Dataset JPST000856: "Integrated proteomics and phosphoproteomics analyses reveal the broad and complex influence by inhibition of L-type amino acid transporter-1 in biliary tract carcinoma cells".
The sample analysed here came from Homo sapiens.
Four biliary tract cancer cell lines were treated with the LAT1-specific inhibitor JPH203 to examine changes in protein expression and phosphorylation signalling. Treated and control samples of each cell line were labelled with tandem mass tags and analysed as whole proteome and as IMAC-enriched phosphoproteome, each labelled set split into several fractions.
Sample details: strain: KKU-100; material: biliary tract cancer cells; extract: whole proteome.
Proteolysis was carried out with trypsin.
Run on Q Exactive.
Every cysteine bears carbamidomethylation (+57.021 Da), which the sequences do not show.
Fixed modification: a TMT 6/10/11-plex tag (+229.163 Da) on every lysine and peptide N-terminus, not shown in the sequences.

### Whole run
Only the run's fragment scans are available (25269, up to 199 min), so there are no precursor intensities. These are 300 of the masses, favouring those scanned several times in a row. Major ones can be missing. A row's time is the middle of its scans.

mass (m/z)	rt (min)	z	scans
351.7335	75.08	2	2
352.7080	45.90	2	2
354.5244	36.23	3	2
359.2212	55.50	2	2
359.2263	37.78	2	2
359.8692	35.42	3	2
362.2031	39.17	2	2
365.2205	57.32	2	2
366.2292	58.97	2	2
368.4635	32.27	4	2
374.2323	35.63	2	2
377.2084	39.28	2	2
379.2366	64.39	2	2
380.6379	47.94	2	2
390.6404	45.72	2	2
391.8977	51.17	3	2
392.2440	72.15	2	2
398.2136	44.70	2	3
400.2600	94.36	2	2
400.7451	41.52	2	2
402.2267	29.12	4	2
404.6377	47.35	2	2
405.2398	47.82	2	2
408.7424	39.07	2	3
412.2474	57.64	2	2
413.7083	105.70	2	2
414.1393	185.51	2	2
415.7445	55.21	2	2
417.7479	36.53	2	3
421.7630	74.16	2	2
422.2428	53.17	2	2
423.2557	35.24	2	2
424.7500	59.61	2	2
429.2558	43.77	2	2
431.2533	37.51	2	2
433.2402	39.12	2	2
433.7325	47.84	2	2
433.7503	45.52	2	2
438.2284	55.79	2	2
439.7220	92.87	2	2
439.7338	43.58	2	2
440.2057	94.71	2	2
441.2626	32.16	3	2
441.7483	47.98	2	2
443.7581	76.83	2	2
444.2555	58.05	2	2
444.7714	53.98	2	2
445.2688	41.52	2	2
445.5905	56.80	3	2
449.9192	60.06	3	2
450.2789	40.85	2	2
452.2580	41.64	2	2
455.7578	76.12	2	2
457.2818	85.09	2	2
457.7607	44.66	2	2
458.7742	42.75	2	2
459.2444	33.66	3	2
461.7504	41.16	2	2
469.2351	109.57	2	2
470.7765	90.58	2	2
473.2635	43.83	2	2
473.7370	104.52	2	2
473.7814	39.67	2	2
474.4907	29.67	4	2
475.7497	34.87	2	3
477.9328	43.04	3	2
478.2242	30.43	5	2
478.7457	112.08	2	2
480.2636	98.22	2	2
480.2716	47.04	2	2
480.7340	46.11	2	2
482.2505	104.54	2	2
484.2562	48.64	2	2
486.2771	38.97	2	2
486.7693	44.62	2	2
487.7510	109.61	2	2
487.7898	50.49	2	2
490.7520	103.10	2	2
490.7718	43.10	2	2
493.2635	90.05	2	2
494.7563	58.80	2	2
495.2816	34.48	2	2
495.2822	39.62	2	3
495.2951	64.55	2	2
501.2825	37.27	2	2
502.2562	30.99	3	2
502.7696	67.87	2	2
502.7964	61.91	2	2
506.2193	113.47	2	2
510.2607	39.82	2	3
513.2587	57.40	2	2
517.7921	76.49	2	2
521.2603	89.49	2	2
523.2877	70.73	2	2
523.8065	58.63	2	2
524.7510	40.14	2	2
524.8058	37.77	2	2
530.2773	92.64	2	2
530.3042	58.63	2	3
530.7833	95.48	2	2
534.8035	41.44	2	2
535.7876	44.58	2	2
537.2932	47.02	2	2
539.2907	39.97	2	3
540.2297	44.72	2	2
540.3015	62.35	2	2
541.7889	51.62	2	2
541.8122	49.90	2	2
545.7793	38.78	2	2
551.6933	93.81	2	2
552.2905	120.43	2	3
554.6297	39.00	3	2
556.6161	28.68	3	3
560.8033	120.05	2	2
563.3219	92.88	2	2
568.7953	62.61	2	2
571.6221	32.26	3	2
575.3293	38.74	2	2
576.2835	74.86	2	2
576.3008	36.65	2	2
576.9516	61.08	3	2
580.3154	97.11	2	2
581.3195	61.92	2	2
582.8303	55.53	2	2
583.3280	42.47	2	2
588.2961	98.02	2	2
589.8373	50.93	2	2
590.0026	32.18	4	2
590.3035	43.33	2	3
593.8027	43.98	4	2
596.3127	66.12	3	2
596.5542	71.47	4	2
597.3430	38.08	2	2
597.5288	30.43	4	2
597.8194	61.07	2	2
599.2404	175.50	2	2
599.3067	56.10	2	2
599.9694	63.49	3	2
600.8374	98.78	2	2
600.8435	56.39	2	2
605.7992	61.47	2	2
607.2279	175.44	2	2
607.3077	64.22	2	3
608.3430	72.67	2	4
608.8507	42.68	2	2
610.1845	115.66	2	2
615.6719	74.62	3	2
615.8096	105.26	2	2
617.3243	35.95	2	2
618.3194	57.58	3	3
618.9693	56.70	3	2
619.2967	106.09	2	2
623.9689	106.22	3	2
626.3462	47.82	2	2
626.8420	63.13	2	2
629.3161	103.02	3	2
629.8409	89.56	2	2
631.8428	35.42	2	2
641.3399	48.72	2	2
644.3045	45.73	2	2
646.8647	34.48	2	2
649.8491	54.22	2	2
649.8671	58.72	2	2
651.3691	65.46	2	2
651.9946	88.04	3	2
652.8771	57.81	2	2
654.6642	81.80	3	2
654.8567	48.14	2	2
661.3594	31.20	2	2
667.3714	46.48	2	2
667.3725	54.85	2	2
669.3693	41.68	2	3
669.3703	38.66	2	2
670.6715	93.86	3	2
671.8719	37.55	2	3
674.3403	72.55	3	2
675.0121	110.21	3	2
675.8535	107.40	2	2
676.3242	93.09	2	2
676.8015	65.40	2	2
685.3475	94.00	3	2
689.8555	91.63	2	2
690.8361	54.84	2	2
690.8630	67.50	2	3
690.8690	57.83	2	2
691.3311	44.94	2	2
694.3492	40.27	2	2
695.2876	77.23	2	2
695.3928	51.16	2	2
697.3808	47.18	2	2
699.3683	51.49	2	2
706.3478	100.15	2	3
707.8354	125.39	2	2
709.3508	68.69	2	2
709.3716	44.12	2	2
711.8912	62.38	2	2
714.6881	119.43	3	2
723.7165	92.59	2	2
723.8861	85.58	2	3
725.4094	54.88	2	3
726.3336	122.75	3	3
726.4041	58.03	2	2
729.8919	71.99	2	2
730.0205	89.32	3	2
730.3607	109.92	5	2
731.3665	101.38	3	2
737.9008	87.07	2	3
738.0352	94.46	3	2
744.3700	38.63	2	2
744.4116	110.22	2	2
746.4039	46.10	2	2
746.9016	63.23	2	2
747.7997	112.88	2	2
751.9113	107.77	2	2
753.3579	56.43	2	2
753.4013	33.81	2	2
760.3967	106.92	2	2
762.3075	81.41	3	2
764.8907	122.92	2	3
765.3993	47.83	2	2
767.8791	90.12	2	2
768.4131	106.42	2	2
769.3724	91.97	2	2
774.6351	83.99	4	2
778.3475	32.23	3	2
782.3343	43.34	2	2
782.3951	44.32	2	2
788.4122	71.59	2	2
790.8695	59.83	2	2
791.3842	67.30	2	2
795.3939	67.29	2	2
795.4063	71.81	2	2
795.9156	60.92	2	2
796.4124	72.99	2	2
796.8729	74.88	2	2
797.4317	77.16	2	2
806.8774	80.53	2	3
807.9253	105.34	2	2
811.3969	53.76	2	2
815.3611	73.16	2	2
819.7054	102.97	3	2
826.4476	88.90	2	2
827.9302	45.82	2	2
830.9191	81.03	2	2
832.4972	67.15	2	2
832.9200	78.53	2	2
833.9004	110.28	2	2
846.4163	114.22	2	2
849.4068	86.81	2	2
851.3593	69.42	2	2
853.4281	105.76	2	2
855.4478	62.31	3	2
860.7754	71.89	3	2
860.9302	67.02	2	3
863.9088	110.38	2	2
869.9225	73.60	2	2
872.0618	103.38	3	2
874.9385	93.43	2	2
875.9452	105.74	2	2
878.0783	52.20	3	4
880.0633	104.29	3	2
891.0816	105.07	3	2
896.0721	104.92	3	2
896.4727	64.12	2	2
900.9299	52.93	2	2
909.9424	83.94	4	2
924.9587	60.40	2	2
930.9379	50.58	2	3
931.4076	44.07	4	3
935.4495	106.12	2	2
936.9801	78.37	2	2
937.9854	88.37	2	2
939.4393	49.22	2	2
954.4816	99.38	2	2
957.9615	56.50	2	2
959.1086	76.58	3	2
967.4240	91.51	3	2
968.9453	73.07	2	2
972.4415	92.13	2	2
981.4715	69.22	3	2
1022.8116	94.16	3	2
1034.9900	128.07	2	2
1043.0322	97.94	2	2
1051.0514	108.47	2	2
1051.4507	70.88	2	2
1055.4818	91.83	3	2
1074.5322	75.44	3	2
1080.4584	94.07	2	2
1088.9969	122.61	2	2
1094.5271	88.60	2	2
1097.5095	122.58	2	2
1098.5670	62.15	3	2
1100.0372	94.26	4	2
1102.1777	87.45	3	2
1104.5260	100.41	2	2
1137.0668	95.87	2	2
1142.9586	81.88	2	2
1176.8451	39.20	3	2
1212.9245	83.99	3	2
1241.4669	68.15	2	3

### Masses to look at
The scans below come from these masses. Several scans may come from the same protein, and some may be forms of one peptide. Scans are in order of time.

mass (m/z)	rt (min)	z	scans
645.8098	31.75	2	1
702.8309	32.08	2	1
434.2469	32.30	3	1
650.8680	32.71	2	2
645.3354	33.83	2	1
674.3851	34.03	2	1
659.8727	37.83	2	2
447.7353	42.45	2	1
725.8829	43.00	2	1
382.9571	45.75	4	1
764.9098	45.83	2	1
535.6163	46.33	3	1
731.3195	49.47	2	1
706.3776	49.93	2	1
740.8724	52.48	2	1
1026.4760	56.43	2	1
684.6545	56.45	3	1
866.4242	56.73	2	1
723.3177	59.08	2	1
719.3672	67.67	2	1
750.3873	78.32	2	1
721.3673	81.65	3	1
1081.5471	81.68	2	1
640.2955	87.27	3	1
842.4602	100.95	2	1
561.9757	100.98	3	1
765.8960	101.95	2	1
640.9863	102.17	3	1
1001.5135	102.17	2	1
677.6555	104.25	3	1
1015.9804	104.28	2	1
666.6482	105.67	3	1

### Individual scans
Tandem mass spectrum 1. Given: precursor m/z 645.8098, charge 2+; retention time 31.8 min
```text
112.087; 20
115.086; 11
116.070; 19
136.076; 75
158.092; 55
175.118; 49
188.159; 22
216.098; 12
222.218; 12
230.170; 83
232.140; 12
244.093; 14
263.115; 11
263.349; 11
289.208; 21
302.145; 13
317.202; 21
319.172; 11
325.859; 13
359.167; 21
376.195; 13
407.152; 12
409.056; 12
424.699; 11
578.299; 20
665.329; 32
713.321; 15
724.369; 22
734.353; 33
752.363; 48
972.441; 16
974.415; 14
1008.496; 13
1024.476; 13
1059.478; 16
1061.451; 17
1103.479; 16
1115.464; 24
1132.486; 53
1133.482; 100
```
Fragment annotation: 175.118 -> y1 +R | 232.140 -> y2 +G | 319.172 -> y3 +S | 376.195 -> y4 +G | 713.321 -> y7 +SSY | 974.415 -> y10 +SSS | 317.202 -> b1 +S | 578.299 -> b4 +SSS | 665.329 -> b5 +S | 752.363 -> b6 +S | 972.441 -> b8 +YG | 1059.478 -> b9 +S | 158.092 -> y1-NH3 | 302.145 -> y3-NH3 | 359.167 -> y4-NH3 | 734.353 -> b6-H2O | 289.208 -> a1 | 724.369 -> a6 | 112.087 -> immonium R-NH3 | 136.076 -> immonium Y | 230.170 -> cleaved tag
Candidates, best first:
- SSSSSSYGSGR, very strong, 99%

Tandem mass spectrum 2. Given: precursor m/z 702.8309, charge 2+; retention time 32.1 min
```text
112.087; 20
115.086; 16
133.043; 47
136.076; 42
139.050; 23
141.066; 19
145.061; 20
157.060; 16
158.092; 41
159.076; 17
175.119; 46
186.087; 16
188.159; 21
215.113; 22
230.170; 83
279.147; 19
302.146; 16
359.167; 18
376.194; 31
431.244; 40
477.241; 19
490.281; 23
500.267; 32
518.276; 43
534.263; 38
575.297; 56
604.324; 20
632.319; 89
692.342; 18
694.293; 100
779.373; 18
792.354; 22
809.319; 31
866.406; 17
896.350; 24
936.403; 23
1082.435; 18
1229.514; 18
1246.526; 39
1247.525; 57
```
Compared with scan 1, the neutral mass is about 114.04 Da heavier. Shared peaks include that scan's y1 and y4. Shifted by that mass: that scan's b1 to 431.244 (b3 here), b4 to 692.342 (b6 here), b5 to 779.373 (b7 here), b6 to 866.406 (b8 here).
Fragment annotation: 175.119 -> y1 +R | 376.194 -> y4 +GSG | 431.244 -> b3 +GGS | 518.276 -> b4 +S | 692.342 -> b6 +SS | 779.373 -> b7 +S | 866.406 -> b8 +S | 158.092 -> y1-NH3 | 215.113 -> y2-NH3 | 302.146 -> y3-NH3 | 359.167 -> y4-NH3 | 500.267 -> b4-H2O | 490.281 -> a4 | 112.087 -> immonium R-NH3 | 136.076 -> immonium Y | 230.170 -> cleaved tag
Candidates, best first:
- GGSSSSSSYGSGR, very strong, 99%

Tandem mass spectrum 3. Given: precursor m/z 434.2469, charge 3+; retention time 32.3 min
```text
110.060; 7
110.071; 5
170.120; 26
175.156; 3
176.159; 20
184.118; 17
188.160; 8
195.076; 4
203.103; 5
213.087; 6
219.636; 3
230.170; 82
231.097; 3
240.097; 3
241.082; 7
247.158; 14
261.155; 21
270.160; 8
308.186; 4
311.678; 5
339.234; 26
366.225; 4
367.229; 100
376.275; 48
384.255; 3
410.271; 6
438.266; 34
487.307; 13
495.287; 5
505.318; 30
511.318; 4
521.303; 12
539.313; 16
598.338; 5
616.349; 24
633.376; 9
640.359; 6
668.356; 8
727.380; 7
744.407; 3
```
Fragment annotation: 376.275 -> y1 +K | 505.318 -> y2 +E | 633.376 -> y3 +Q | 367.229 -> b1 +H | 184.118 -> b1(2+) | 438.266 -> b2 +A | 219.636 -> b2(2+) | 539.313 -> b3 +T | 270.160 -> b3(2+) | 668.356 -> b4 +E | 487.307 -> y2-H2O | 616.349 -> y3-NH3 | 308.186 -> y3-H2O(2+) | 744.407 -> y4-H2O | 521.303 -> b3-H2O | 261.155 -> b3-H2O(2+) | 339.234 -> a1 | 410.271 -> a2 | 511.318 -> a3 | 640.359 -> a4 | 203.103 -> int TE-CO | 213.087 -> int TE-H2O | 231.097 -> int TE | 110.071 -> immonium H | 230.170 -> cleaved tag
Candidates, best first:
- HATEQEK, very strong, 99%

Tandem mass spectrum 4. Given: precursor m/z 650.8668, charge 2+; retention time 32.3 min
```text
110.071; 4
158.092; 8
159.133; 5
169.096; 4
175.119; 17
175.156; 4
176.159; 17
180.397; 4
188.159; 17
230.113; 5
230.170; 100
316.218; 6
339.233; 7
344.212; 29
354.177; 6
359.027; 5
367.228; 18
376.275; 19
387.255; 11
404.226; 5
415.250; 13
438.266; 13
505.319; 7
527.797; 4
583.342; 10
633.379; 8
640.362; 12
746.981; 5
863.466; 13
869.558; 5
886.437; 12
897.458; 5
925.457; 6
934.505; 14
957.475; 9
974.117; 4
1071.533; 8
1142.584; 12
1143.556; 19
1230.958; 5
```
Same neutral mass as scan 3, at another charge and at about the same time. Shared peaks include scan 3's b1, b2, y1, y2 and y3.
Fragment annotation: 376.275 -> y1 +K | 505.319 -> y2 +E | 633.379 -> y3 +Q | 863.466 -> y5 +TE | 934.505 -> y6 +A | 367.228 -> b1 +H | 438.266 -> b2 +A | 925.457 -> b6 | 339.233 -> a1 | 897.458 -> a6 | 110.071 -> immonium H | 230.170 -> cleaved tag
Candidates, best first:
- HATEQEK, strong, 95%

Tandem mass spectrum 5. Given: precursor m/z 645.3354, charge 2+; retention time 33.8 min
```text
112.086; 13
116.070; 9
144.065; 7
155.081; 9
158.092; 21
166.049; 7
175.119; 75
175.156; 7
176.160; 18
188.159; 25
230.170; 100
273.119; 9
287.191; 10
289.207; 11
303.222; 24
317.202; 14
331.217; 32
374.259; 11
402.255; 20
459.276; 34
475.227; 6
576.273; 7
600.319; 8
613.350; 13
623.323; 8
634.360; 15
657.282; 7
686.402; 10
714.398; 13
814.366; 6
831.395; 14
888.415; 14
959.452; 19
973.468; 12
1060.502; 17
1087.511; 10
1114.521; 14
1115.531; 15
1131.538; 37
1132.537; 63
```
Fragment annotation: 175.119 -> y1 +R | 475.227 -> y4 +GQD | 576.273 -> y5 +T | 831.395 -> y8 +PGT | 888.415 -> y9 +G | 959.452 -> y10 +A | 331.217 -> b1 +T | 402.255 -> b2 +A | 459.276 -> b3 +G | 613.350 -> b5 +PG | 714.398 -> b6 +T | 158.092 -> y1-NH3 | 273.119 -> y2-NH3 | 814.366 -> y8-NH3 | 303.222 -> a1 | 374.259 -> a2 | 686.402 -> a6 | 155.081 -> int GP | 112.086 -> immonium R-NH3 | 230.170 -> cleaved tag
Candidates, best first:
- TAGPGTTGQDR, very strong, 99%

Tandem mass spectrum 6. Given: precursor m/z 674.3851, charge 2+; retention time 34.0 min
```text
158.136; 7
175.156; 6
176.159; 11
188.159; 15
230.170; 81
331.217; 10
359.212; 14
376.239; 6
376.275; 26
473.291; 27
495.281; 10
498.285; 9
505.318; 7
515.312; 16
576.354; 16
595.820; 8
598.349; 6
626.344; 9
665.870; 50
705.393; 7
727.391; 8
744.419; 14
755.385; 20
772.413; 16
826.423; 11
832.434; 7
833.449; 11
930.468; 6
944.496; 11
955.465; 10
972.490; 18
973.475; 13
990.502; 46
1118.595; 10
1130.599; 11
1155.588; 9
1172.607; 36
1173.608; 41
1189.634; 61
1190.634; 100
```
Fragment annotation: 376.275 -> y1 +K | 505.318 -> y2 +E | 576.354 -> y3 +A | 705.393 -> y4 +E | 833.449 -> y5 +Q | 495.281 -> y6(2+) +R | 359.212 -> b1 +E | 515.312 -> b2 +R | 772.413 -> b4 +QE | 972.490 -> b6 +AE | 498.285 -> b2-NH3 | 626.344 -> b3-NH3 | 755.385 -> b4-NH3 | 826.423 -> b5-NH3 | 955.465 -> b6-NH3 | 331.217 -> a1 | 744.419 -> a4 | 944.496 -> a6 | 665.870 -> prec-NH3(2+) | 230.170 -> cleaved tag
Candidates, best first:
- ERQEAEK, very strong, 99%

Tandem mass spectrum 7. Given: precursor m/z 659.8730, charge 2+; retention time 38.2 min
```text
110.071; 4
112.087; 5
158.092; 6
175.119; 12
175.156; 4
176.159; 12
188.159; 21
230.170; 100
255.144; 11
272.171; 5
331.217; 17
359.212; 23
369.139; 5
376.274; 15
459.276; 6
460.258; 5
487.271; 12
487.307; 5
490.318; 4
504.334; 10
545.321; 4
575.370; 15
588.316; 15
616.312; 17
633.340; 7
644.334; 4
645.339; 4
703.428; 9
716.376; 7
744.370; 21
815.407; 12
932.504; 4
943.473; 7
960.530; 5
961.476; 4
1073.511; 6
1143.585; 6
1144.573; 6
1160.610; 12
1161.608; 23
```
Fragment annotation: 376.274 -> y1 +K | 504.334 -> y2 +Q | 575.370 -> y3 +A | 703.428 -> y4 +Q | 960.530 -> y6 +QE | 359.212 -> b1 +E | 487.271 -> b2 +Q | 616.312 -> b3 +E | 744.370 -> b4 +Q | 815.407 -> b5 +A | 943.473 -> b6 +Q | 487.307 -> y2-NH3 | 331.217 -> a1 | 459.276 -> a2 | 588.316 -> a3 | 716.376 -> a4 | 230.170 -> cleaved tag
Candidates, best first:
- EQEQAQK, very strong, 99%

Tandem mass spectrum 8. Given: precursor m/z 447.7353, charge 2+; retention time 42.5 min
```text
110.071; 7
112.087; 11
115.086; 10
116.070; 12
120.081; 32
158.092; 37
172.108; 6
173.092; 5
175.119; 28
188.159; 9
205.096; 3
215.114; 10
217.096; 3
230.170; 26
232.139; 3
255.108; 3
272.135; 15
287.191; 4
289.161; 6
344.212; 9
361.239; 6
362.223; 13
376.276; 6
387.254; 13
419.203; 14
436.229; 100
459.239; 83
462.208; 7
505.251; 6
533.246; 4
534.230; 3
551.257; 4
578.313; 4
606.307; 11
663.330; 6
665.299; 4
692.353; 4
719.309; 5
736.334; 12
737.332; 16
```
Fragment annotation: 175.119 -> y1 +R | 232.139 -> y2 +G | 289.161 -> y3 +G | 436.229 -> y4 +F | 551.257 -> y5 +N[Deamidated] | 287.191 -> b1 +G | 344.212 -> b2 +G | 459.239 -> b3 +N[Deamidated] | 606.307 -> b4 +F | 663.330 -> b5 +G | 158.092 -> y1-NH3 | 215.114 -> y2-NH3 | 272.135 -> y3-NH3 | 419.203 -> y4-NH3 | 534.230 -> y5-NH3 | 578.313 -> a4 | 205.096 -> int FG | 112.087 -> immonium R-NH3 | 120.081 -> immonium F | 230.170 -> cleaved tag
Candidates, best first:
- GGN[Deamidated]FGGR, very strong, 99%

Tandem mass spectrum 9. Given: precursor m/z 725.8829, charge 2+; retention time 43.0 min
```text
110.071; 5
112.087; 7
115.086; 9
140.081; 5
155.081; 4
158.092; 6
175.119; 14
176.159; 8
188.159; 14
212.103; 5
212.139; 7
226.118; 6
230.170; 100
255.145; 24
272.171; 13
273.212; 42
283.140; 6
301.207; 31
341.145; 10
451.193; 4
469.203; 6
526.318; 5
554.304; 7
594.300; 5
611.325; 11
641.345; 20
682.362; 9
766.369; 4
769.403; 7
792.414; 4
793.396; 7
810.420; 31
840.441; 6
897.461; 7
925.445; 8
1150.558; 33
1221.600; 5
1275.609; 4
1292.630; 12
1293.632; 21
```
Fragment annotation: 175.119 -> y1 +R | 272.171 -> y2 +P | 554.304 -> y6 | 611.325 -> y7 +G | 682.362 -> y8 +A | 810.420 -> y9 +Q | 925.445 -> y10 +D | 1150.558 -> y12 +PQ | 301.207 -> b1 +A | 526.318 -> b3 +PQ | 641.345 -> b4 +D | 769.403 -> b5 +Q | 840.441 -> b6 +A | 897.461 -> b7 +G | 158.092 -> y1-NH3 | 255.145 -> y2-NH3 | 594.300 -> y7-NH3 | 793.396 -> y9-NH3 | 273.212 -> a1 | 155.081 -> int GP | 212.103 -> int GPG | 226.118 -> int PQ | 283.140 -> int AGPG | 341.145 -> int PQD | 469.203 -> int PQDQ | 112.087 -> immonium R-NH3 | 230.170 -> cleaved tag
Candidates, best first:
- APQDQAGPGGAPR, very strong, 99%

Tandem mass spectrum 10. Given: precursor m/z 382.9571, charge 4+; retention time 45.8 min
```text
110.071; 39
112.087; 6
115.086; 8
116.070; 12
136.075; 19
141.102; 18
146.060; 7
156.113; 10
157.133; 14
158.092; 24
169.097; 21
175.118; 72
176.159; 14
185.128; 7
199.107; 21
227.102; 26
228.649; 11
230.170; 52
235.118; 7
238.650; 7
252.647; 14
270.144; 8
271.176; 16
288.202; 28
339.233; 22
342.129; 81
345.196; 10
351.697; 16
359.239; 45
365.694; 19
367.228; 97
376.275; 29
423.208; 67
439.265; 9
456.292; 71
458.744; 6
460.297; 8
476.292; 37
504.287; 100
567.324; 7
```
Fragment annotation: 175.118 -> y1 +R | 288.202 -> y2 +L | 359.239 -> y3 +A | 456.292 -> y4 +P | 228.649 -> y4(2+) | 367.228 -> b1 +H | 504.287 -> b2 +H | 252.647 -> b2(2+) | 365.694 -> b4(2+) +PE | 423.208 -> b5(2+) +D | 158.092 -> y1-NH3 | 271.176 -> y2-NH3 | 439.265 -> y4-NH3 | 567.324 -> y5-H2O | 339.233 -> a1 | 476.292 -> a2 | 141.102 -> int PA-CO | 157.133 -> int AL-CO | 169.097 -> int PA | 185.128 -> int AL | 199.107 -> int PE-CO | 227.102 -> int PE | 235.118 -> int HP | 342.129 -> int PED | 110.071 -> immonium H | 112.087 -> immonium R-NH3 | 230.170 -> cleaved tag
Candidates, best first:
- HHPEDVEPALR, very strong, 99%

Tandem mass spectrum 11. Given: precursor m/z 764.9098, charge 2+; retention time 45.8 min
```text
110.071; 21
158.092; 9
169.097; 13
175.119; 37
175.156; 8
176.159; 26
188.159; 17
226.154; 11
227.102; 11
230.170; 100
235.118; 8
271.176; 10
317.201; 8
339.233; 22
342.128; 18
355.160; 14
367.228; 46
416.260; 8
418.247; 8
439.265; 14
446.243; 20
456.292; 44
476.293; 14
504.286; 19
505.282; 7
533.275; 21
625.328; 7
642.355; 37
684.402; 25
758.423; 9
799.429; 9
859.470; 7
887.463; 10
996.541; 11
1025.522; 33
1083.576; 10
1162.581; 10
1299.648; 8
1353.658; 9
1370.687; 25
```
Same neutral mass as scan 10, in a different charge state and at about the same time. Recurring here: scan 10's b1, b2, y1 and y4.
Fragment annotation: 175.119 -> y1 +R | 456.292 -> y4 +PAL | 684.402 -> y6 +VE | 799.429 -> y7 +D | 1025.522 -> y9 +PE | 1162.581 -> y10 +H | 367.228 -> b1 +H | 504.286 -> b2 +H | 158.092 -> y1-NH3 | 271.176 -> y2-NH3 | 439.265 -> y4-NH3 | 339.233 -> a1 | 476.293 -> a2 | 169.097 -> int PA | 227.102 -> int PE | 235.118 -> int HP | 342.128 -> int PED | 110.071 -> immonium H | 230.170 -> cleaved tag
Candidates, best first:
- HHPEDVEPALR, very strong, 99%

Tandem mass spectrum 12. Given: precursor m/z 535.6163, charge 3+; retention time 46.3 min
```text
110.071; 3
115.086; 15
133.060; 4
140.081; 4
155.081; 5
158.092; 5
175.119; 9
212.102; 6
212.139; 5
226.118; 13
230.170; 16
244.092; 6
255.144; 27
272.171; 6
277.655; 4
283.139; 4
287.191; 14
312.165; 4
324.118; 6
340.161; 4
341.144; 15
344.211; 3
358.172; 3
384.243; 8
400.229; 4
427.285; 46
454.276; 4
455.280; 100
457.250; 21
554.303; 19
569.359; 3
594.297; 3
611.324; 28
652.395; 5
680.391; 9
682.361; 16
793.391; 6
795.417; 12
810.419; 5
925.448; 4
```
Relative to scan 9, the neutral mass is about 154.08 Da heavier. Shared peaks include that scan's y1, y2, y6, y7, y8, y9 and y10. Shifted by that mass: scan 9's b1 to 455.280 (b3 here), b3 to 680.391 (b5 here), b4 to 795.417 (b6 here).
Fragment annotation: 175.119 -> y1 +R | 272.171 -> y2 +P | 400.229 -> y4 +GA | 457.250 -> y5 +G | 554.303 -> y6 +P | 277.655 -> y6(2+) | 611.324 -> y7 +G | 682.361 -> y8 +A | 810.419 -> y9 +Q | 925.448 -> y10 +D | 287.191 -> b1 +G | 384.243 -> b2 +P | 455.280 -> b3 +A | 680.391 -> b5 +PQ | 795.417 -> b6 +D | 158.092 -> y1-NH3 | 255.144 -> y2-NH3 | 594.297 -> y7-NH3 | 793.391 -> y9-NH3 | 427.285 -> a3 | 652.395 -> a5 | 155.081 -> int GP | 212.102 -> int GPG | 226.118 -> int PQ | 244.092 -> int QD | 283.139 -> int AGPG | 341.144 -> int PQD | 230.170 -> cleaved tag
Candidates, best first:
- GPAPQDQAGPGGAPR, very strong, 99%

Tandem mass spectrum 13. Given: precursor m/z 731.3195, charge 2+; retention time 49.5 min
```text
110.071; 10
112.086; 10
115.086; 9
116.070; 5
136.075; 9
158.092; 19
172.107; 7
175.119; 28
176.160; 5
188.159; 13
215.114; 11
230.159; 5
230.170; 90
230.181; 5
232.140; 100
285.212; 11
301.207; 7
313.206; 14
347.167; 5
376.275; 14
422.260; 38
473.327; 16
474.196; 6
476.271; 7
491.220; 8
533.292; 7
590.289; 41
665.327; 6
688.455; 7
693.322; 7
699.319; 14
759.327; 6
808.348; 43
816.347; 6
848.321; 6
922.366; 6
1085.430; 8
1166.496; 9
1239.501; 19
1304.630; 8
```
Fragment annotation: 175.119 -> y1 +R | 232.140 -> y2 +G | 347.167 -> y3 +D | 491.220 -> y5 +GS | 590.289 -> y6 +V | 922.366 -> y9 +GCD | 1085.430 -> y10 +Y | 158.092 -> y1-NH3 | 215.114 -> y2-NH3 | 474.196 -> y5-NH3 | 848.321 -> y8-NH3 | 476.271 -> b2-CH4SO | 533.292 -> b3-CH4SO | 693.322 -> b4-CH4SO | 808.348 -> b5-CH4SO | 1166.496 -> b9-CH4SO | 699.319 -> prec-CH4SO(2+) | 112.086 -> immonium R-NH3 | 136.075 -> immonium Y | 230.170 -> cleaved tag
Candidates, best first:
- M[Oxidation]YGCDVGSDGR, very strong, 99%

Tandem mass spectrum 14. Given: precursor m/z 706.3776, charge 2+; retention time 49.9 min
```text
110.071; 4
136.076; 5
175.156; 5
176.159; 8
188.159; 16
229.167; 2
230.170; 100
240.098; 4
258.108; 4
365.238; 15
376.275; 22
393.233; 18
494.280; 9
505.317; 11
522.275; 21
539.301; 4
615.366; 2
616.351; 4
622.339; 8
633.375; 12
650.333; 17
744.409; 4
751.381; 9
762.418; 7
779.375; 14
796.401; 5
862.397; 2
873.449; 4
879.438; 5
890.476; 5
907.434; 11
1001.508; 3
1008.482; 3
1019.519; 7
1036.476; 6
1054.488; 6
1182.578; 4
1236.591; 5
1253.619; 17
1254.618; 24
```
Fragment annotation: 376.275 -> y1 +K | 505.317 -> y2 +E | 633.375 -> y3 +Q | 762.418 -> y4 +E | 890.476 -> y5 +Q | 1019.519 -> y6 +E | 393.233 -> b1 +Y | 522.275 -> b2 +E | 650.333 -> b3 +Q | 779.375 -> b4 +E | 907.434 -> b5 +Q | 1036.476 -> b6 +E | 615.366 -> y3-H2O | 616.351 -> y3-NH3 | 744.409 -> y4-H2O | 873.449 -> y5-NH3 | 1001.508 -> y6-H2O | 365.238 -> a1 | 494.280 -> a2 | 622.339 -> a3 | 751.381 -> a4 | 879.438 -> a5 | 1008.482 -> a6 | 240.098 -> int EQ-H2O | 258.108 -> int EQ | 136.076 -> immonium Y | 230.170 -> cleaved tag
Candidates, best first:
- YEQEQEK, very strong, 99%

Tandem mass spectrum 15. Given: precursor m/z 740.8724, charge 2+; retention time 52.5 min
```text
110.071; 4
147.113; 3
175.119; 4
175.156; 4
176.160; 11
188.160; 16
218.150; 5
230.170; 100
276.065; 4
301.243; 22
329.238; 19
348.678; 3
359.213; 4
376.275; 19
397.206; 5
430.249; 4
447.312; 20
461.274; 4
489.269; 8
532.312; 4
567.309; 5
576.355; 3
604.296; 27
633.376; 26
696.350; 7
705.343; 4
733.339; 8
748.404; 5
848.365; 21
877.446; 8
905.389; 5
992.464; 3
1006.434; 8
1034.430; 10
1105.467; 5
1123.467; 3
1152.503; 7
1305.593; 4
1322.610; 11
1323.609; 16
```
Fragment annotation: 376.275 -> y1 +K | 447.312 -> y2 +A | 576.355 -> y3 +E | 633.376 -> y4 +G | 748.404 -> y5 +D | 877.446 -> y6 +E | 992.464 -> y7 +D | 1152.503 -> y8 +C | 329.238 -> b1 +V | 489.269 -> b2 +C | 604.296 -> b3 +D | 733.339 -> b4 +E | 848.365 -> b5 +D | 905.389 -> b6 +G | 1034.430 -> b7 +E | 1105.467 -> b8 +A | 301.243 -> a1 | 461.274 -> a2 | 705.343 -> a4 | 1006.434 -> a7 | 276.065 -> int CD | 230.170 -> cleaved tag
Candidates, best first:
- VCDEDGEAK, very strong, 99%

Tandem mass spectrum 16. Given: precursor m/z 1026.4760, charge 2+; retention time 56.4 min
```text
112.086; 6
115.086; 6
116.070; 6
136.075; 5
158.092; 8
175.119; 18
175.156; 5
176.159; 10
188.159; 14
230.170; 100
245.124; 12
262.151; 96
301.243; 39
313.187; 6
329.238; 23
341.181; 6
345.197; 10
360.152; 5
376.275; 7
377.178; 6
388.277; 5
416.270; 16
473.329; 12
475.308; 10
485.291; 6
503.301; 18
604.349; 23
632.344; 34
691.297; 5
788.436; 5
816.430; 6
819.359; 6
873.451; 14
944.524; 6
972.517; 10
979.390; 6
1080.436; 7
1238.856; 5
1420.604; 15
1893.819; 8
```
Fragment annotation: 175.119 -> y1 +R | 262.151 -> y2 +S | 377.178 -> y3 +D | 691.297 -> y7 | 819.359 -> y9 +GA | 979.390 -> y10 +C | 1080.436 -> y11 +T | 1420.604 -> y15 | 329.238 -> b1 +V | 416.270 -> b2 +S | 503.301 -> b3 +S | 632.344 -> b4 +E | 816.430 -> b6 +PS | 873.451 -> b7 +G | 972.517 -> b8 +V | 158.092 -> y1-NH3 | 245.124 -> y2-NH3 | 360.152 -> y3-NH3 | 485.291 -> b3-H2O | 301.243 -> a1 | 388.277 -> a2 | 475.308 -> a3 | 604.349 -> a4 | 788.436 -> a6 | 944.524 -> a8 | 341.181 -> int PSGV | 112.086 -> immonium R-NH3 | 230.170 -> cleaved tag
Candidates, best first:
- VSSEPSGVTCGAGGAEDSR, very strong, 99%

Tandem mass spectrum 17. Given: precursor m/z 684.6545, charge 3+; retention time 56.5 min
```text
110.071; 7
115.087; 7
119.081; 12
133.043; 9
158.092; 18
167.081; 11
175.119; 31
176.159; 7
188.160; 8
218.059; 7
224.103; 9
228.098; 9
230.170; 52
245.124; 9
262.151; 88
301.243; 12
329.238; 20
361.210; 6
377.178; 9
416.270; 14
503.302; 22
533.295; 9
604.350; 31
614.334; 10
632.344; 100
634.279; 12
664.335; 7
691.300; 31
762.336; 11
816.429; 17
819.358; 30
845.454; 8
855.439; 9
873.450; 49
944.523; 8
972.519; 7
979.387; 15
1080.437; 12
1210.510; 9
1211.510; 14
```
Same neutral mass as scan 16, in a different charge state and at about the same time. Recurring here: that scan's b8, y1, y2, y3, y7, y9, y10 and y11.
Fragment annotation: 175.119 -> y1 +R | 262.151 -> y2 +S | 377.178 -> y3 +D | 634.279 -> y6 +GAE | 691.300 -> y7 +G | 762.336 -> y8 +A | 819.358 -> y9 +G | 979.387 -> y10 +C | 1080.437 -> y11 +T | 329.238 -> b1 +V | 416.270 -> b2 +S | 503.302 -> b3 +S | 632.344 -> b4 +E | 816.429 -> b6 +PS | 873.450 -> b7 +G | 972.519 -> b8 +V | 158.092 -> y1-NH3 | 245.124 -> y2-NH3 | 614.334 -> b4-H2O | 855.439 -> b7-H2O | 301.243 -> a1 | 604.350 -> a4 | 845.454 -> a7 | 944.523 -> a8 | 218.059 -> int CG | 133.043 -> immonium C(cam) | 230.170 -> cleaved tag
Candidates, best first:
- VSSEPSGVTCGAGGAEDSR, very strong, 99%

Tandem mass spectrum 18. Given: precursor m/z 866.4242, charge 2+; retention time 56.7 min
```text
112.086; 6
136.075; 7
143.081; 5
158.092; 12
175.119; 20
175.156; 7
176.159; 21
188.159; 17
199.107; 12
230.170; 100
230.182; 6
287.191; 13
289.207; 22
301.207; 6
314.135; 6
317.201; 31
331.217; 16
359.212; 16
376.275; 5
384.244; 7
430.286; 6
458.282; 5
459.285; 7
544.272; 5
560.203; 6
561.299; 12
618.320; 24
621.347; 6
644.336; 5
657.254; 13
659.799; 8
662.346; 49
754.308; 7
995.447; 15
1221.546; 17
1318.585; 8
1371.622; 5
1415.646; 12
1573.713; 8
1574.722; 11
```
Fragment annotation: 175.119 -> y1 +R | 561.299 -> y5 | 662.346 -> y6 +T | 995.447 -> y9 +SMD | 1221.546 -> y11 +PE | 1318.585 -> y12 +P | 659.799 -> y12(2+) | 1415.646 -> y13 +P | 317.201 -> b1 +S | 158.092 -> y1-NH3 | 544.272 -> y5-NH3 | 644.336 -> y6-H2O | 289.207 -> a1 | 314.135 -> int PES | 560.203 -> int PESMD | 657.254 -> int PPESMD | 112.086 -> immonium R-NH3 | 230.170 -> cleaved tag
Candidates, best first:
- SPPPESMDTPTSTR, very strong, 99%

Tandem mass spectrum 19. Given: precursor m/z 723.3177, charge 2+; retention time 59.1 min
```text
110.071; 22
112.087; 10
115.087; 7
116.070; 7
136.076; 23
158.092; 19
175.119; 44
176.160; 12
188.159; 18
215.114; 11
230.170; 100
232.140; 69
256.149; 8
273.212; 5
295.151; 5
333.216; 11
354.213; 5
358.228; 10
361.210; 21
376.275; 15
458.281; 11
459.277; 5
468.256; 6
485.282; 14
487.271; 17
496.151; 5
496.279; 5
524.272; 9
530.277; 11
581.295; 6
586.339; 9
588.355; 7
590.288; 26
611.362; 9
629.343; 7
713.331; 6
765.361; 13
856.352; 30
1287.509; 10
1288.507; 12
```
Relative to scan 13, this peptide measures about 16.00 Da lighter. Shared peaks include scan 13's y1, y2 and y6.
Fragment annotation: 175.119 -> y1 +R | 232.140 -> y2 +G | 590.288 -> y6 | 361.210 -> b1 +M | 524.272 -> b2 +Y | 581.295 -> b3 +G | 856.352 -> b5 +CD | 158.092 -> y1-NH3 | 215.114 -> y2-NH3 | 333.216 -> a1 | 496.279 -> a2 | 496.151 -> int YGCD | 112.087 -> immonium R-NH3 | 136.076 -> immonium Y | 230.170 -> cleaved tag
Candidates, best first:
- MYGCDVGSDGR, very strong, 99%

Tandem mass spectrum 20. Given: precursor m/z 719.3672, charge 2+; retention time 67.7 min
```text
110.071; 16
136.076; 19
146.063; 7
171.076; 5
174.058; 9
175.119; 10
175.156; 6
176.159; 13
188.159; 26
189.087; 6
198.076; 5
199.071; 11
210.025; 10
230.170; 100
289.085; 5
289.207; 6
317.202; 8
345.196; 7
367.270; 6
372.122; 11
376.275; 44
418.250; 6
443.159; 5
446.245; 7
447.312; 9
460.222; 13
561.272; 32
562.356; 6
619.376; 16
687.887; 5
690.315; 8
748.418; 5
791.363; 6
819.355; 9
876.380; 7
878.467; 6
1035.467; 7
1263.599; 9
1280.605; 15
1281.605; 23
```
Fragment annotation: 376.275 -> y1 +K | 562.356 -> y2 +W | 619.376 -> y3 +G | 748.418 -> y4 +E | 317.202 -> b1 +S | 446.245 -> b2 +E | 561.272 -> b3 +D | 690.315 -> b4 +E | 819.355 -> b5 +E | 876.380 -> b6 +G | 289.207 -> a1 | 418.250 -> a2 | 791.363 -> a5 | 230.170 -> cleaved tag
Candidates, best first:
- SEDEEGWK, very strong, 99%

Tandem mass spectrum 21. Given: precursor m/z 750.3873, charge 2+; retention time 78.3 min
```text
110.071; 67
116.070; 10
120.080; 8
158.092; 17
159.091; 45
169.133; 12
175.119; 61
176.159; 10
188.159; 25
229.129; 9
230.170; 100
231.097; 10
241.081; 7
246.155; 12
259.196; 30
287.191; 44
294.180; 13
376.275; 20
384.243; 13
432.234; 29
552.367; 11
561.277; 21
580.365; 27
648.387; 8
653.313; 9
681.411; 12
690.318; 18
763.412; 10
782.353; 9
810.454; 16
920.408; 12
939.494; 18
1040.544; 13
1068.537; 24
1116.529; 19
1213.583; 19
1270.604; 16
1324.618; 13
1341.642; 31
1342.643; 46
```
Fragment annotation: 175.119 -> y1 +R | 246.155 -> y2 +A | 432.234 -> y3 +W | 561.277 -> y4 +E | 690.318 -> y5 +E | 920.408 -> y7 +TE | 1116.529 -> y9 +PV | 1213.583 -> y10 +P | 287.191 -> b1 +G | 384.243 -> b2 +P | 580.365 -> b4 +PV | 681.411 -> b5 +T | 810.454 -> b6 +E | 939.494 -> b7 +E | 1068.537 -> b8 +E | 158.092 -> y1-NH3 | 229.129 -> y2-NH3 | 259.196 -> a1 | 552.367 -> a4 | 1040.544 -> a8 | 231.097 -> int TE | 294.180 -> int PPV | 653.313 -> int PPVTEE | 159.091 -> immonium W | 230.170 -> cleaved tag
Candidates, best first:
- GPPVTEEEWAR, very strong, 99%

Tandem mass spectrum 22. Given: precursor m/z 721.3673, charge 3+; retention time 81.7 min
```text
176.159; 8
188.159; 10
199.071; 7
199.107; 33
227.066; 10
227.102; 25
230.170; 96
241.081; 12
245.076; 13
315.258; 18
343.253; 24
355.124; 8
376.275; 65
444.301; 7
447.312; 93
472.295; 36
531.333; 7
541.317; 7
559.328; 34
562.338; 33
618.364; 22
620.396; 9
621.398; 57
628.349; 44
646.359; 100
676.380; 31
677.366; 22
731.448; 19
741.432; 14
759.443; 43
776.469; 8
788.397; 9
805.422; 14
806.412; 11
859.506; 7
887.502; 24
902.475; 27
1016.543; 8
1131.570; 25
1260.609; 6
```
Fragment annotation: 376.275 -> y1 +K | 447.312 -> y2 +A | 562.338 -> y3 +D | 676.380 -> y4 +N | 805.422 -> y5 +E | 902.475 -> y6 +P | 343.253 -> b1 +I | 472.295 -> b2 +E | 559.328 -> b3 +S | 646.359 -> b4 +S | 759.443 -> b5 +L | 887.502 -> b6 +Q | 1016.543 -> b7 +E | 1131.570 -> b8 +D | 1260.609 -> b9 +E | 788.397 -> y5-NH3 | 541.317 -> b3-H2O | 628.349 -> b4-H2O | 741.432 -> b5-H2O | 315.258 -> a1 | 444.301 -> a2 | 531.333 -> a3 | 618.364 -> a4 | 731.448 -> a5 | 859.506 -> a6 | 199.107 -> int EP-CO | 227.066 -> int ED-H2O | 227.102 -> int EP | 245.076 -> int ED | 230.170 -> cleaved tag
Candidates, best first:
- IESSLQEDEPENDAK, very strong, 99%

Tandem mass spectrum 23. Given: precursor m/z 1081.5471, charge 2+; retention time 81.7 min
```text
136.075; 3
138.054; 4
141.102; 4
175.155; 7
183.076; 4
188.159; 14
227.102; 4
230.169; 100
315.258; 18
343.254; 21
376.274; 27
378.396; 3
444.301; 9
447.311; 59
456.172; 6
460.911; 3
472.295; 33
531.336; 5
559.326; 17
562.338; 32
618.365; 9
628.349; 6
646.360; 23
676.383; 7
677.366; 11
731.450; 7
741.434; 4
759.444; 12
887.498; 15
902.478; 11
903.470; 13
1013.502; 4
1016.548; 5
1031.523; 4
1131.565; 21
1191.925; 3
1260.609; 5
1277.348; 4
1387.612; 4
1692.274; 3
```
Same neutral mass as scan 22, at another charge and at about the same time. Recurring here: scan 22's b7, b8, b9, y1, y2, y3, y4 and y6.
Fragment annotation: 376.274 -> y1 +K | 447.311 -> y2 +A | 562.338 -> y3 +D | 676.383 -> y4 +N | 902.478 -> y6 +PE | 1031.523 -> y7 +E | 343.254 -> b1 +I | 472.295 -> b2 +E | 559.326 -> b3 +S | 646.360 -> b4 +S | 759.444 -> b5 +L | 887.498 -> b6 +Q | 1016.548 -> b7 +E | 1131.565 -> b8 +D | 1260.609 -> b9 +E | 1013.502 -> y7-H2O | 628.349 -> b4-H2O | 741.434 -> b5-H2O | 315.258 -> a1 | 444.301 -> a2 | 531.336 -> a3 | 618.365 -> a4 | 731.450 -> a5 | 227.102 -> int EP | 456.172 -> int PEND | 230.169 -> cleaved tag
Candidates, best first:
- IESSLQEDEPENDAK, very strong, 99%

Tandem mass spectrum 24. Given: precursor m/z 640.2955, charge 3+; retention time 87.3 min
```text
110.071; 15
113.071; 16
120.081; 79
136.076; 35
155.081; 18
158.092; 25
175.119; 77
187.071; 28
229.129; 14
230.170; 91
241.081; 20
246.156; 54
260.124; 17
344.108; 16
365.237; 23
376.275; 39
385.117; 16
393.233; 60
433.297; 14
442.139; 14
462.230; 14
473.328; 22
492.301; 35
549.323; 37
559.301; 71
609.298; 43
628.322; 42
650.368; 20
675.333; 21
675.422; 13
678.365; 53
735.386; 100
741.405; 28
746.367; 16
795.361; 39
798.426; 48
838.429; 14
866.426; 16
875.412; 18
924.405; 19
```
Fragment annotation: 175.119 -> y1 +R | 246.156 -> y2 +A | 462.230 -> y4 +SE | 609.298 -> y5 +F | 795.361 -> y7 +GE | 924.405 -> y8 +E | 393.233 -> b1 +Y | 492.301 -> b2 +V | 549.323 -> b3 +G | 678.365 -> b4 +E | 735.386 -> b5 +G | 866.426 -> b6 +M | 158.092 -> y1-NH3 | 229.129 -> y2-NH3 | 365.237 -> a1 | 650.368 -> a4 | 838.429 -> a6 | 187.071 -> int GE | 120.081 -> immonium F | 136.076 -> immonium Y | 230.170 -> cleaved tag
Candidates, best first:
- YVGEGMEEGEFSEAR, very strong, 99%

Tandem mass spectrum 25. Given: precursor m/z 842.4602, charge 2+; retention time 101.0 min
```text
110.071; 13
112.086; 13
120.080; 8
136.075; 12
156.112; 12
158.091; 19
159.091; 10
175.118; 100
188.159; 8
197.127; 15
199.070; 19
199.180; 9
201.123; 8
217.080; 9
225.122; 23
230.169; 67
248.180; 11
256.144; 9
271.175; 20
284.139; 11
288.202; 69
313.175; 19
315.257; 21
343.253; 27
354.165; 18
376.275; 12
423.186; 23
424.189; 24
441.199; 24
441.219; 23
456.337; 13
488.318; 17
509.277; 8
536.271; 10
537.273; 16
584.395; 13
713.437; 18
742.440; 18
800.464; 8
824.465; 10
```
Fragment annotation: 175.118 -> y1 +R | 288.202 -> y2 +L | 343.253 -> b1 +I | 456.337 -> b2 +I | 584.395 -> b3 +Q | 713.437 -> b4 +E | 158.091 -> y1-NH3 | 271.175 -> y2-NH3 | 315.257 -> a1 | 112.086 -> immonium R-NH3 | 230.169 -> cleaved tag
Candidates, best first:
- IIQEVEENPDLR, very strong, 99%

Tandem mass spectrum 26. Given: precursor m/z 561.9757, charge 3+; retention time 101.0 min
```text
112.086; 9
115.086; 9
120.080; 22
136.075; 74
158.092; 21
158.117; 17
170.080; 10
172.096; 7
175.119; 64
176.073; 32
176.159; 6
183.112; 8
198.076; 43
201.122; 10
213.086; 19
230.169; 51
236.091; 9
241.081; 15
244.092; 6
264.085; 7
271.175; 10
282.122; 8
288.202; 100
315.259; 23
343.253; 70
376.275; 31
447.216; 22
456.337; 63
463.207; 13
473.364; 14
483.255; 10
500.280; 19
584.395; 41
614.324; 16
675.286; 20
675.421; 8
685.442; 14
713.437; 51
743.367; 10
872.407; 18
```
The same neutral mass as scan 25, at another charge and at about the same time. The peaks in common include scan 25's b1, b2, b3, b4, y1 and y2.
Fragment annotation: 175.119 -> y1 +R | 288.202 -> y2 +L | 500.280 -> y4 +PD | 614.324 -> y5 +N | 743.367 -> y6 +E | 872.407 -> y7 +E | 343.253 -> b1 +I | 456.337 -> b2 +I | 584.395 -> b3 +Q | 713.437 -> b4 +E | 158.092 -> y1-NH3 | 271.175 -> y2-NH3 | 483.255 -> y4-NH3 | 315.259 -> a1 | 685.442 -> a4 | 213.086 -> int PD | 244.092 -> int EN | 112.086 -> immonium R-NH3 | 230.169 -> cleaved tag
Candidates, best first:
- IIQEVEENPDLR, very strong, 99%

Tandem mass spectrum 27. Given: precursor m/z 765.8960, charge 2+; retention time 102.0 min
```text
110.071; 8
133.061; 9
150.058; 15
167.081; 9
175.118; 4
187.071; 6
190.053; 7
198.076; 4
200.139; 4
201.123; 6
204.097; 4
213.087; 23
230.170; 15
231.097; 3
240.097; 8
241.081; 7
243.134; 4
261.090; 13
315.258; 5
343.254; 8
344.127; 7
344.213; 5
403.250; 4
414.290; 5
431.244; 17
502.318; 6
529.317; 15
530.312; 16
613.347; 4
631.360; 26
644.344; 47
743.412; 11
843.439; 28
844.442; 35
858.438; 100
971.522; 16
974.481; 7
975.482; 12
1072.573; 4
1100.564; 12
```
Fragment annotation: 133.061 -> y1 +N | 204.097 -> y2 +A | 343.254 -> b1 +L | 414.290 -> b2 +A | 529.317 -> b3 +D | 644.344 -> b4 +D | 743.412 -> b5 +V | 858.438 -> b6 +D | 971.522 -> b7 +L | 1100.564 -> b8 +E | 187.071 -> y2-NH3 | 315.258 -> a1 | 1072.573 -> a8 | 243.134 -> int LE | 230.170 -> cleaved tag
Candidates, best first:
- LADDVDLEQVAN, very strong, 99%

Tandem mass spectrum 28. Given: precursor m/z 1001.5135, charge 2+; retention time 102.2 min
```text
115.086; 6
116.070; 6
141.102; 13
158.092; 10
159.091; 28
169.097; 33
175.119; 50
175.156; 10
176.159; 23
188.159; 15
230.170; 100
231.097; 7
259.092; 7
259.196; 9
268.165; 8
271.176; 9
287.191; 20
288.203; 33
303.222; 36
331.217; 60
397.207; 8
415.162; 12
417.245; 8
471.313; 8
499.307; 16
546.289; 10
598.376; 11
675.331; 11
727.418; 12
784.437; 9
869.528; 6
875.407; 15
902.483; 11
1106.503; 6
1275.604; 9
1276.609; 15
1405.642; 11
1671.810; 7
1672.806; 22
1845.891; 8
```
Fragment annotation: 175.119 -> y1 +R | 288.203 -> y2 +L | 417.245 -> y3 +E | 546.289 -> y4 +E | 675.331 -> y5 +E | 875.407 -> y7 +AE | 1275.604 -> y11 | 1671.810 -> y15 | 331.217 -> b1 +T | 499.307 -> b3 +PA | 598.376 -> b4 +V | 727.418 -> b5 +E | 784.437 -> b6 +G | 158.092 -> y1-NH3 | 271.176 -> y2-NH3 | 303.222 -> a1 | 471.313 -> a3 | 141.102 -> int PA-CO | 169.097 -> int PA | 231.097 -> int TE | 259.092 -> int EE | 268.165 -> int PAV | 397.207 -> int PAVE | 230.170 -> cleaved tag
Candidates, best first:
- TPAVEGLTEAEEEELR, very strong, 99%

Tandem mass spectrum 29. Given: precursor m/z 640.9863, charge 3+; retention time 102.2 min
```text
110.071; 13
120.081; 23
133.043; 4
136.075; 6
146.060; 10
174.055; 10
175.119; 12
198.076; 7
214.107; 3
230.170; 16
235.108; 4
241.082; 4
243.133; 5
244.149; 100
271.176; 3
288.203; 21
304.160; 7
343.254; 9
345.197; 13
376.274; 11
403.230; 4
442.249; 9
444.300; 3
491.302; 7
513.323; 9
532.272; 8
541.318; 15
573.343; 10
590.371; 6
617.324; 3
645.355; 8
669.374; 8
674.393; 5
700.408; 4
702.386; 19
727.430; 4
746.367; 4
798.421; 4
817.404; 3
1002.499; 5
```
Fragment annotation: 304.160 -> y2 +RE | 532.272 -> y4 +ID | 645.355 -> y5 +I | 343.254 -> b1 +L | 444.300 -> b2 +T | 573.343 -> b3 +E | 702.386 -> b4 +E | 674.393 -> a4 | 133.043 -> immonium C(cam) | 230.170 -> cleaved tag
Candidates, best first:
- LTEELGCDEIIDRE, very strong, 99%

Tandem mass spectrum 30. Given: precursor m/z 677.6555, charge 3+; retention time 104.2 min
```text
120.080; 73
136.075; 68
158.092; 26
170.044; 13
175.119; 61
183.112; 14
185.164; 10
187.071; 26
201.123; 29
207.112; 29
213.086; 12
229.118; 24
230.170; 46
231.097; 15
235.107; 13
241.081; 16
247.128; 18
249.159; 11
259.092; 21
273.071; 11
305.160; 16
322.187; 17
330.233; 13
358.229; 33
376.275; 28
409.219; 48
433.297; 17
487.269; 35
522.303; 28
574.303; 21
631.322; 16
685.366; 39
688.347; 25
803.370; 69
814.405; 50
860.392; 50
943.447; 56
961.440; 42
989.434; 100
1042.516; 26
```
Fragment annotation: 175.119 -> y1 +R | 322.187 -> y2 +F | 409.219 -> y3 +S | 522.303 -> y4 +L | 685.366 -> y5 +Y | 814.405 -> y6 +E | 943.447 -> y7 +E | 1042.516 -> y8 +V | 358.229 -> b1 +Q | 487.269 -> b2 +E | 574.303 -> b3 +S | 631.322 -> b4 +G | 688.347 -> b5 +G | 803.370 -> b6 +D | 860.392 -> b7 +G | 989.434 -> b8 +E | 158.092 -> y1-NH3 | 305.160 -> y2-NH3 | 330.233 -> a1 | 961.440 -> a8 | 183.112 -> int LS-H2O | 187.071 -> int GE | 201.123 -> int LS | 207.112 -> int SF-CO | 229.118 -> int EV | 231.097 -> int EE-CO | 235.107 -> int SF | 241.081 -> int EE-H2O | 259.092 -> int EE | 120.080 -> immonium F | 136.075 -> immonium Y | 230.170 -> cleaved tag
Candidates, best first:
- QESGGDGEVEEYLSFR, very strong, 99%

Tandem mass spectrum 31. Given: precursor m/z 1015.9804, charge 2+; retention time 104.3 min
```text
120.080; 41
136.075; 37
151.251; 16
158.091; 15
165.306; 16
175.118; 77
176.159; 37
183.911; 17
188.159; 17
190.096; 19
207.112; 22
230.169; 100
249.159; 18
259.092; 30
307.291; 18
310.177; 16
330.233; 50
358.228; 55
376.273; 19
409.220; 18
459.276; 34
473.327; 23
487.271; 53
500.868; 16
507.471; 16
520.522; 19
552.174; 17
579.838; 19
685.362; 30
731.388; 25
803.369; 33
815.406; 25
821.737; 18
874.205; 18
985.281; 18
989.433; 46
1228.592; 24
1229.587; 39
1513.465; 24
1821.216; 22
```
Same neutral mass as scan 30, at another charge and at about the same time. Recurring here: scan 30's b1, b2, b6, b8, y1, y3 and y5.
Fragment annotation: 175.118 -> y1 +R | 409.220 -> y3 +SF | 685.362 -> y5 +YL | 1228.592 -> y10 | 358.228 -> b1 +Q | 487.271 -> b2 +E | 803.369 -> b6 | 989.433 -> b8 +GE | 158.091 -> y1-NH3 | 330.233 -> a1 | 459.276 -> a2 | 259.092 -> int EE | 120.080 -> immonium F | 136.075 -> immonium Y | 230.169 -> cleaved tag
Candidates, best first:
- QESGGDGEVEEYLSFR, strong, 90%

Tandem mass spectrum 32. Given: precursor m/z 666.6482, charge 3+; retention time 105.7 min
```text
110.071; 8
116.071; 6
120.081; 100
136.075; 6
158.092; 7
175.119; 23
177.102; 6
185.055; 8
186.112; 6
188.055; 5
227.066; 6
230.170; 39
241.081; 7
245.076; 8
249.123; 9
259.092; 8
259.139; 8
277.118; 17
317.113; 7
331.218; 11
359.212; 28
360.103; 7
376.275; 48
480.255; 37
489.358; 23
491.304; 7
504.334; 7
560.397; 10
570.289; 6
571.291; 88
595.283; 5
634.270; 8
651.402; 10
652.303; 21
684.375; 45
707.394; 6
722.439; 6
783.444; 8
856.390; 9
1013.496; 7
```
Fragment annotation: 175.119 -> y1 +R | 480.255 -> y4 +GFT | 595.283 -> y5 +D | 652.303 -> y6 +G | 856.390 -> y8 +GF | 359.212 -> b1 +E | 571.291 -> b3 +PD | 684.375 -> b4 +L | 783.444 -> b5 +V | 1013.496 -> b7 +DD | 158.092 -> y1-NH3 | 259.139 -> y2-NH3 | 331.218 -> a1 | 227.066 -> int DE-H2O | 245.076 -> int DE | 249.123 -> int FT | 360.103 -> int DDE | 120.081 -> immonium F | 230.170 -> cleaved tag
Candidates, best first:
- EPDLVDDEGFGDGFTR, very strong, 99%

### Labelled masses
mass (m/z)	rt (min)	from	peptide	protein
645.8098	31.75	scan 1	SSSSSSYGSGR	HNRNPA1 (or a close relative)
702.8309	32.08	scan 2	GGSSSSSSYGSGR	HNRNPA1 (or a close relative)
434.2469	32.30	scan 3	HATEQEK	STT3B
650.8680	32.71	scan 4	HATEQEK	STT3B
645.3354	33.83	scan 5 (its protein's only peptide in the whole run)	TAGPGTTGQDR	HOXB7 (rests on one peptide)
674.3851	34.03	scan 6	ERQEAEK	SNRPA1
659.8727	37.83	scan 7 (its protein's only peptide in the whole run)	EQEQAQK	SCYL2 (rests on one peptide)
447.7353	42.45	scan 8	GGN[Deamidated]FGGR	HNRNPA1 (or a close relative)
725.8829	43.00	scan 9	APQDQAGPGGAPR	CLPTM1
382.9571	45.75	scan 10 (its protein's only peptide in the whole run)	HHPEDVEPALR	AKR1A1 (rests on one peptide)
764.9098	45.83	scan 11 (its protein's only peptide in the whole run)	HHPEDVEPALR	AKR1A1 (rests on one peptide)
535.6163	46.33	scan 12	GPAPQDQAGPGGAPR	CLPTM1
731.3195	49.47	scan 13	M[Oxidation]YGCDVGSDGR	HLA-A
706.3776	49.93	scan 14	YEQEQEK	MTIF2
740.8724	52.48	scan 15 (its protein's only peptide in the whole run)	VCDEDGEAK	MACF1 (rests on one peptide)
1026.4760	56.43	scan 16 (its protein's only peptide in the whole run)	VSSEPSGVTCGAGGAEDSR	TXNDC15 (rests on one peptide)
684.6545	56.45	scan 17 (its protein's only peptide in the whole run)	VSSEPSGVTCGAGGAEDSR	TXNDC15 (rests on one peptide)
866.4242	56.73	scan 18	SPPPESMDTPTSTR	MKI67
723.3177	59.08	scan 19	MYGCDVGSDGR	HLA-A
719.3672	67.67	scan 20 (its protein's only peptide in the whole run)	SEDEEGWK	GEMIN2 (rests on one peptide)
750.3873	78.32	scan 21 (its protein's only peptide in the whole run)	GPPVTEEEWAR	TBC1D17 (rests on one peptide)
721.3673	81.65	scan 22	IESSLQEDEPENDAK	TIMMDC1
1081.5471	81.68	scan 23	IESSLQEDEPENDAK	TIMMDC1
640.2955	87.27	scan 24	YVGEGMEEGEFSEAR	TUBA1A (or a close relative)
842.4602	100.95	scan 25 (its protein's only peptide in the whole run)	IIQEVEENPDLR	CENPB (rests on one peptide)
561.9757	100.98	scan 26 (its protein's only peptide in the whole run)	IIQEVEENPDLR	CENPB (rests on one peptide)
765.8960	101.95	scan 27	LADDVDLEQVAN	VCP
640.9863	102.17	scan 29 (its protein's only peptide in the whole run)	LTEELGCDEIIDRE	EID1 (rests on one peptide)
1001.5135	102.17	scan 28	TPAVEGLTEAEEEELR	TPD52L2
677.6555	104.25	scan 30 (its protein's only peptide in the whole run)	QESGGDGEVEEYLSFR	ERCC6 (rests on one peptide)
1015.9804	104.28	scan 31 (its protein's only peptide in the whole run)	QESGGDGEVEEYLSFR	ERCC6 (rests on one peptide)
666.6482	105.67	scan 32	EPDLVDDEGFGDGFTR	OGFOD2

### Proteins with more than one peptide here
- Scans 1, 2 and 8: 3 peptides of Heterogeneous nuclear ribonucleoprotein A1 (HNRNPA1, P09651). These scans cover residues 330-336 and 358-370 of its 372 residues. Each could also come from a close relative.
- Scans 9 and 12: 2 peptides of Putative lipid scramblase CLPTM1 (CLPTM1, O96005). These scans cover residues 76-90 of its 669 residues.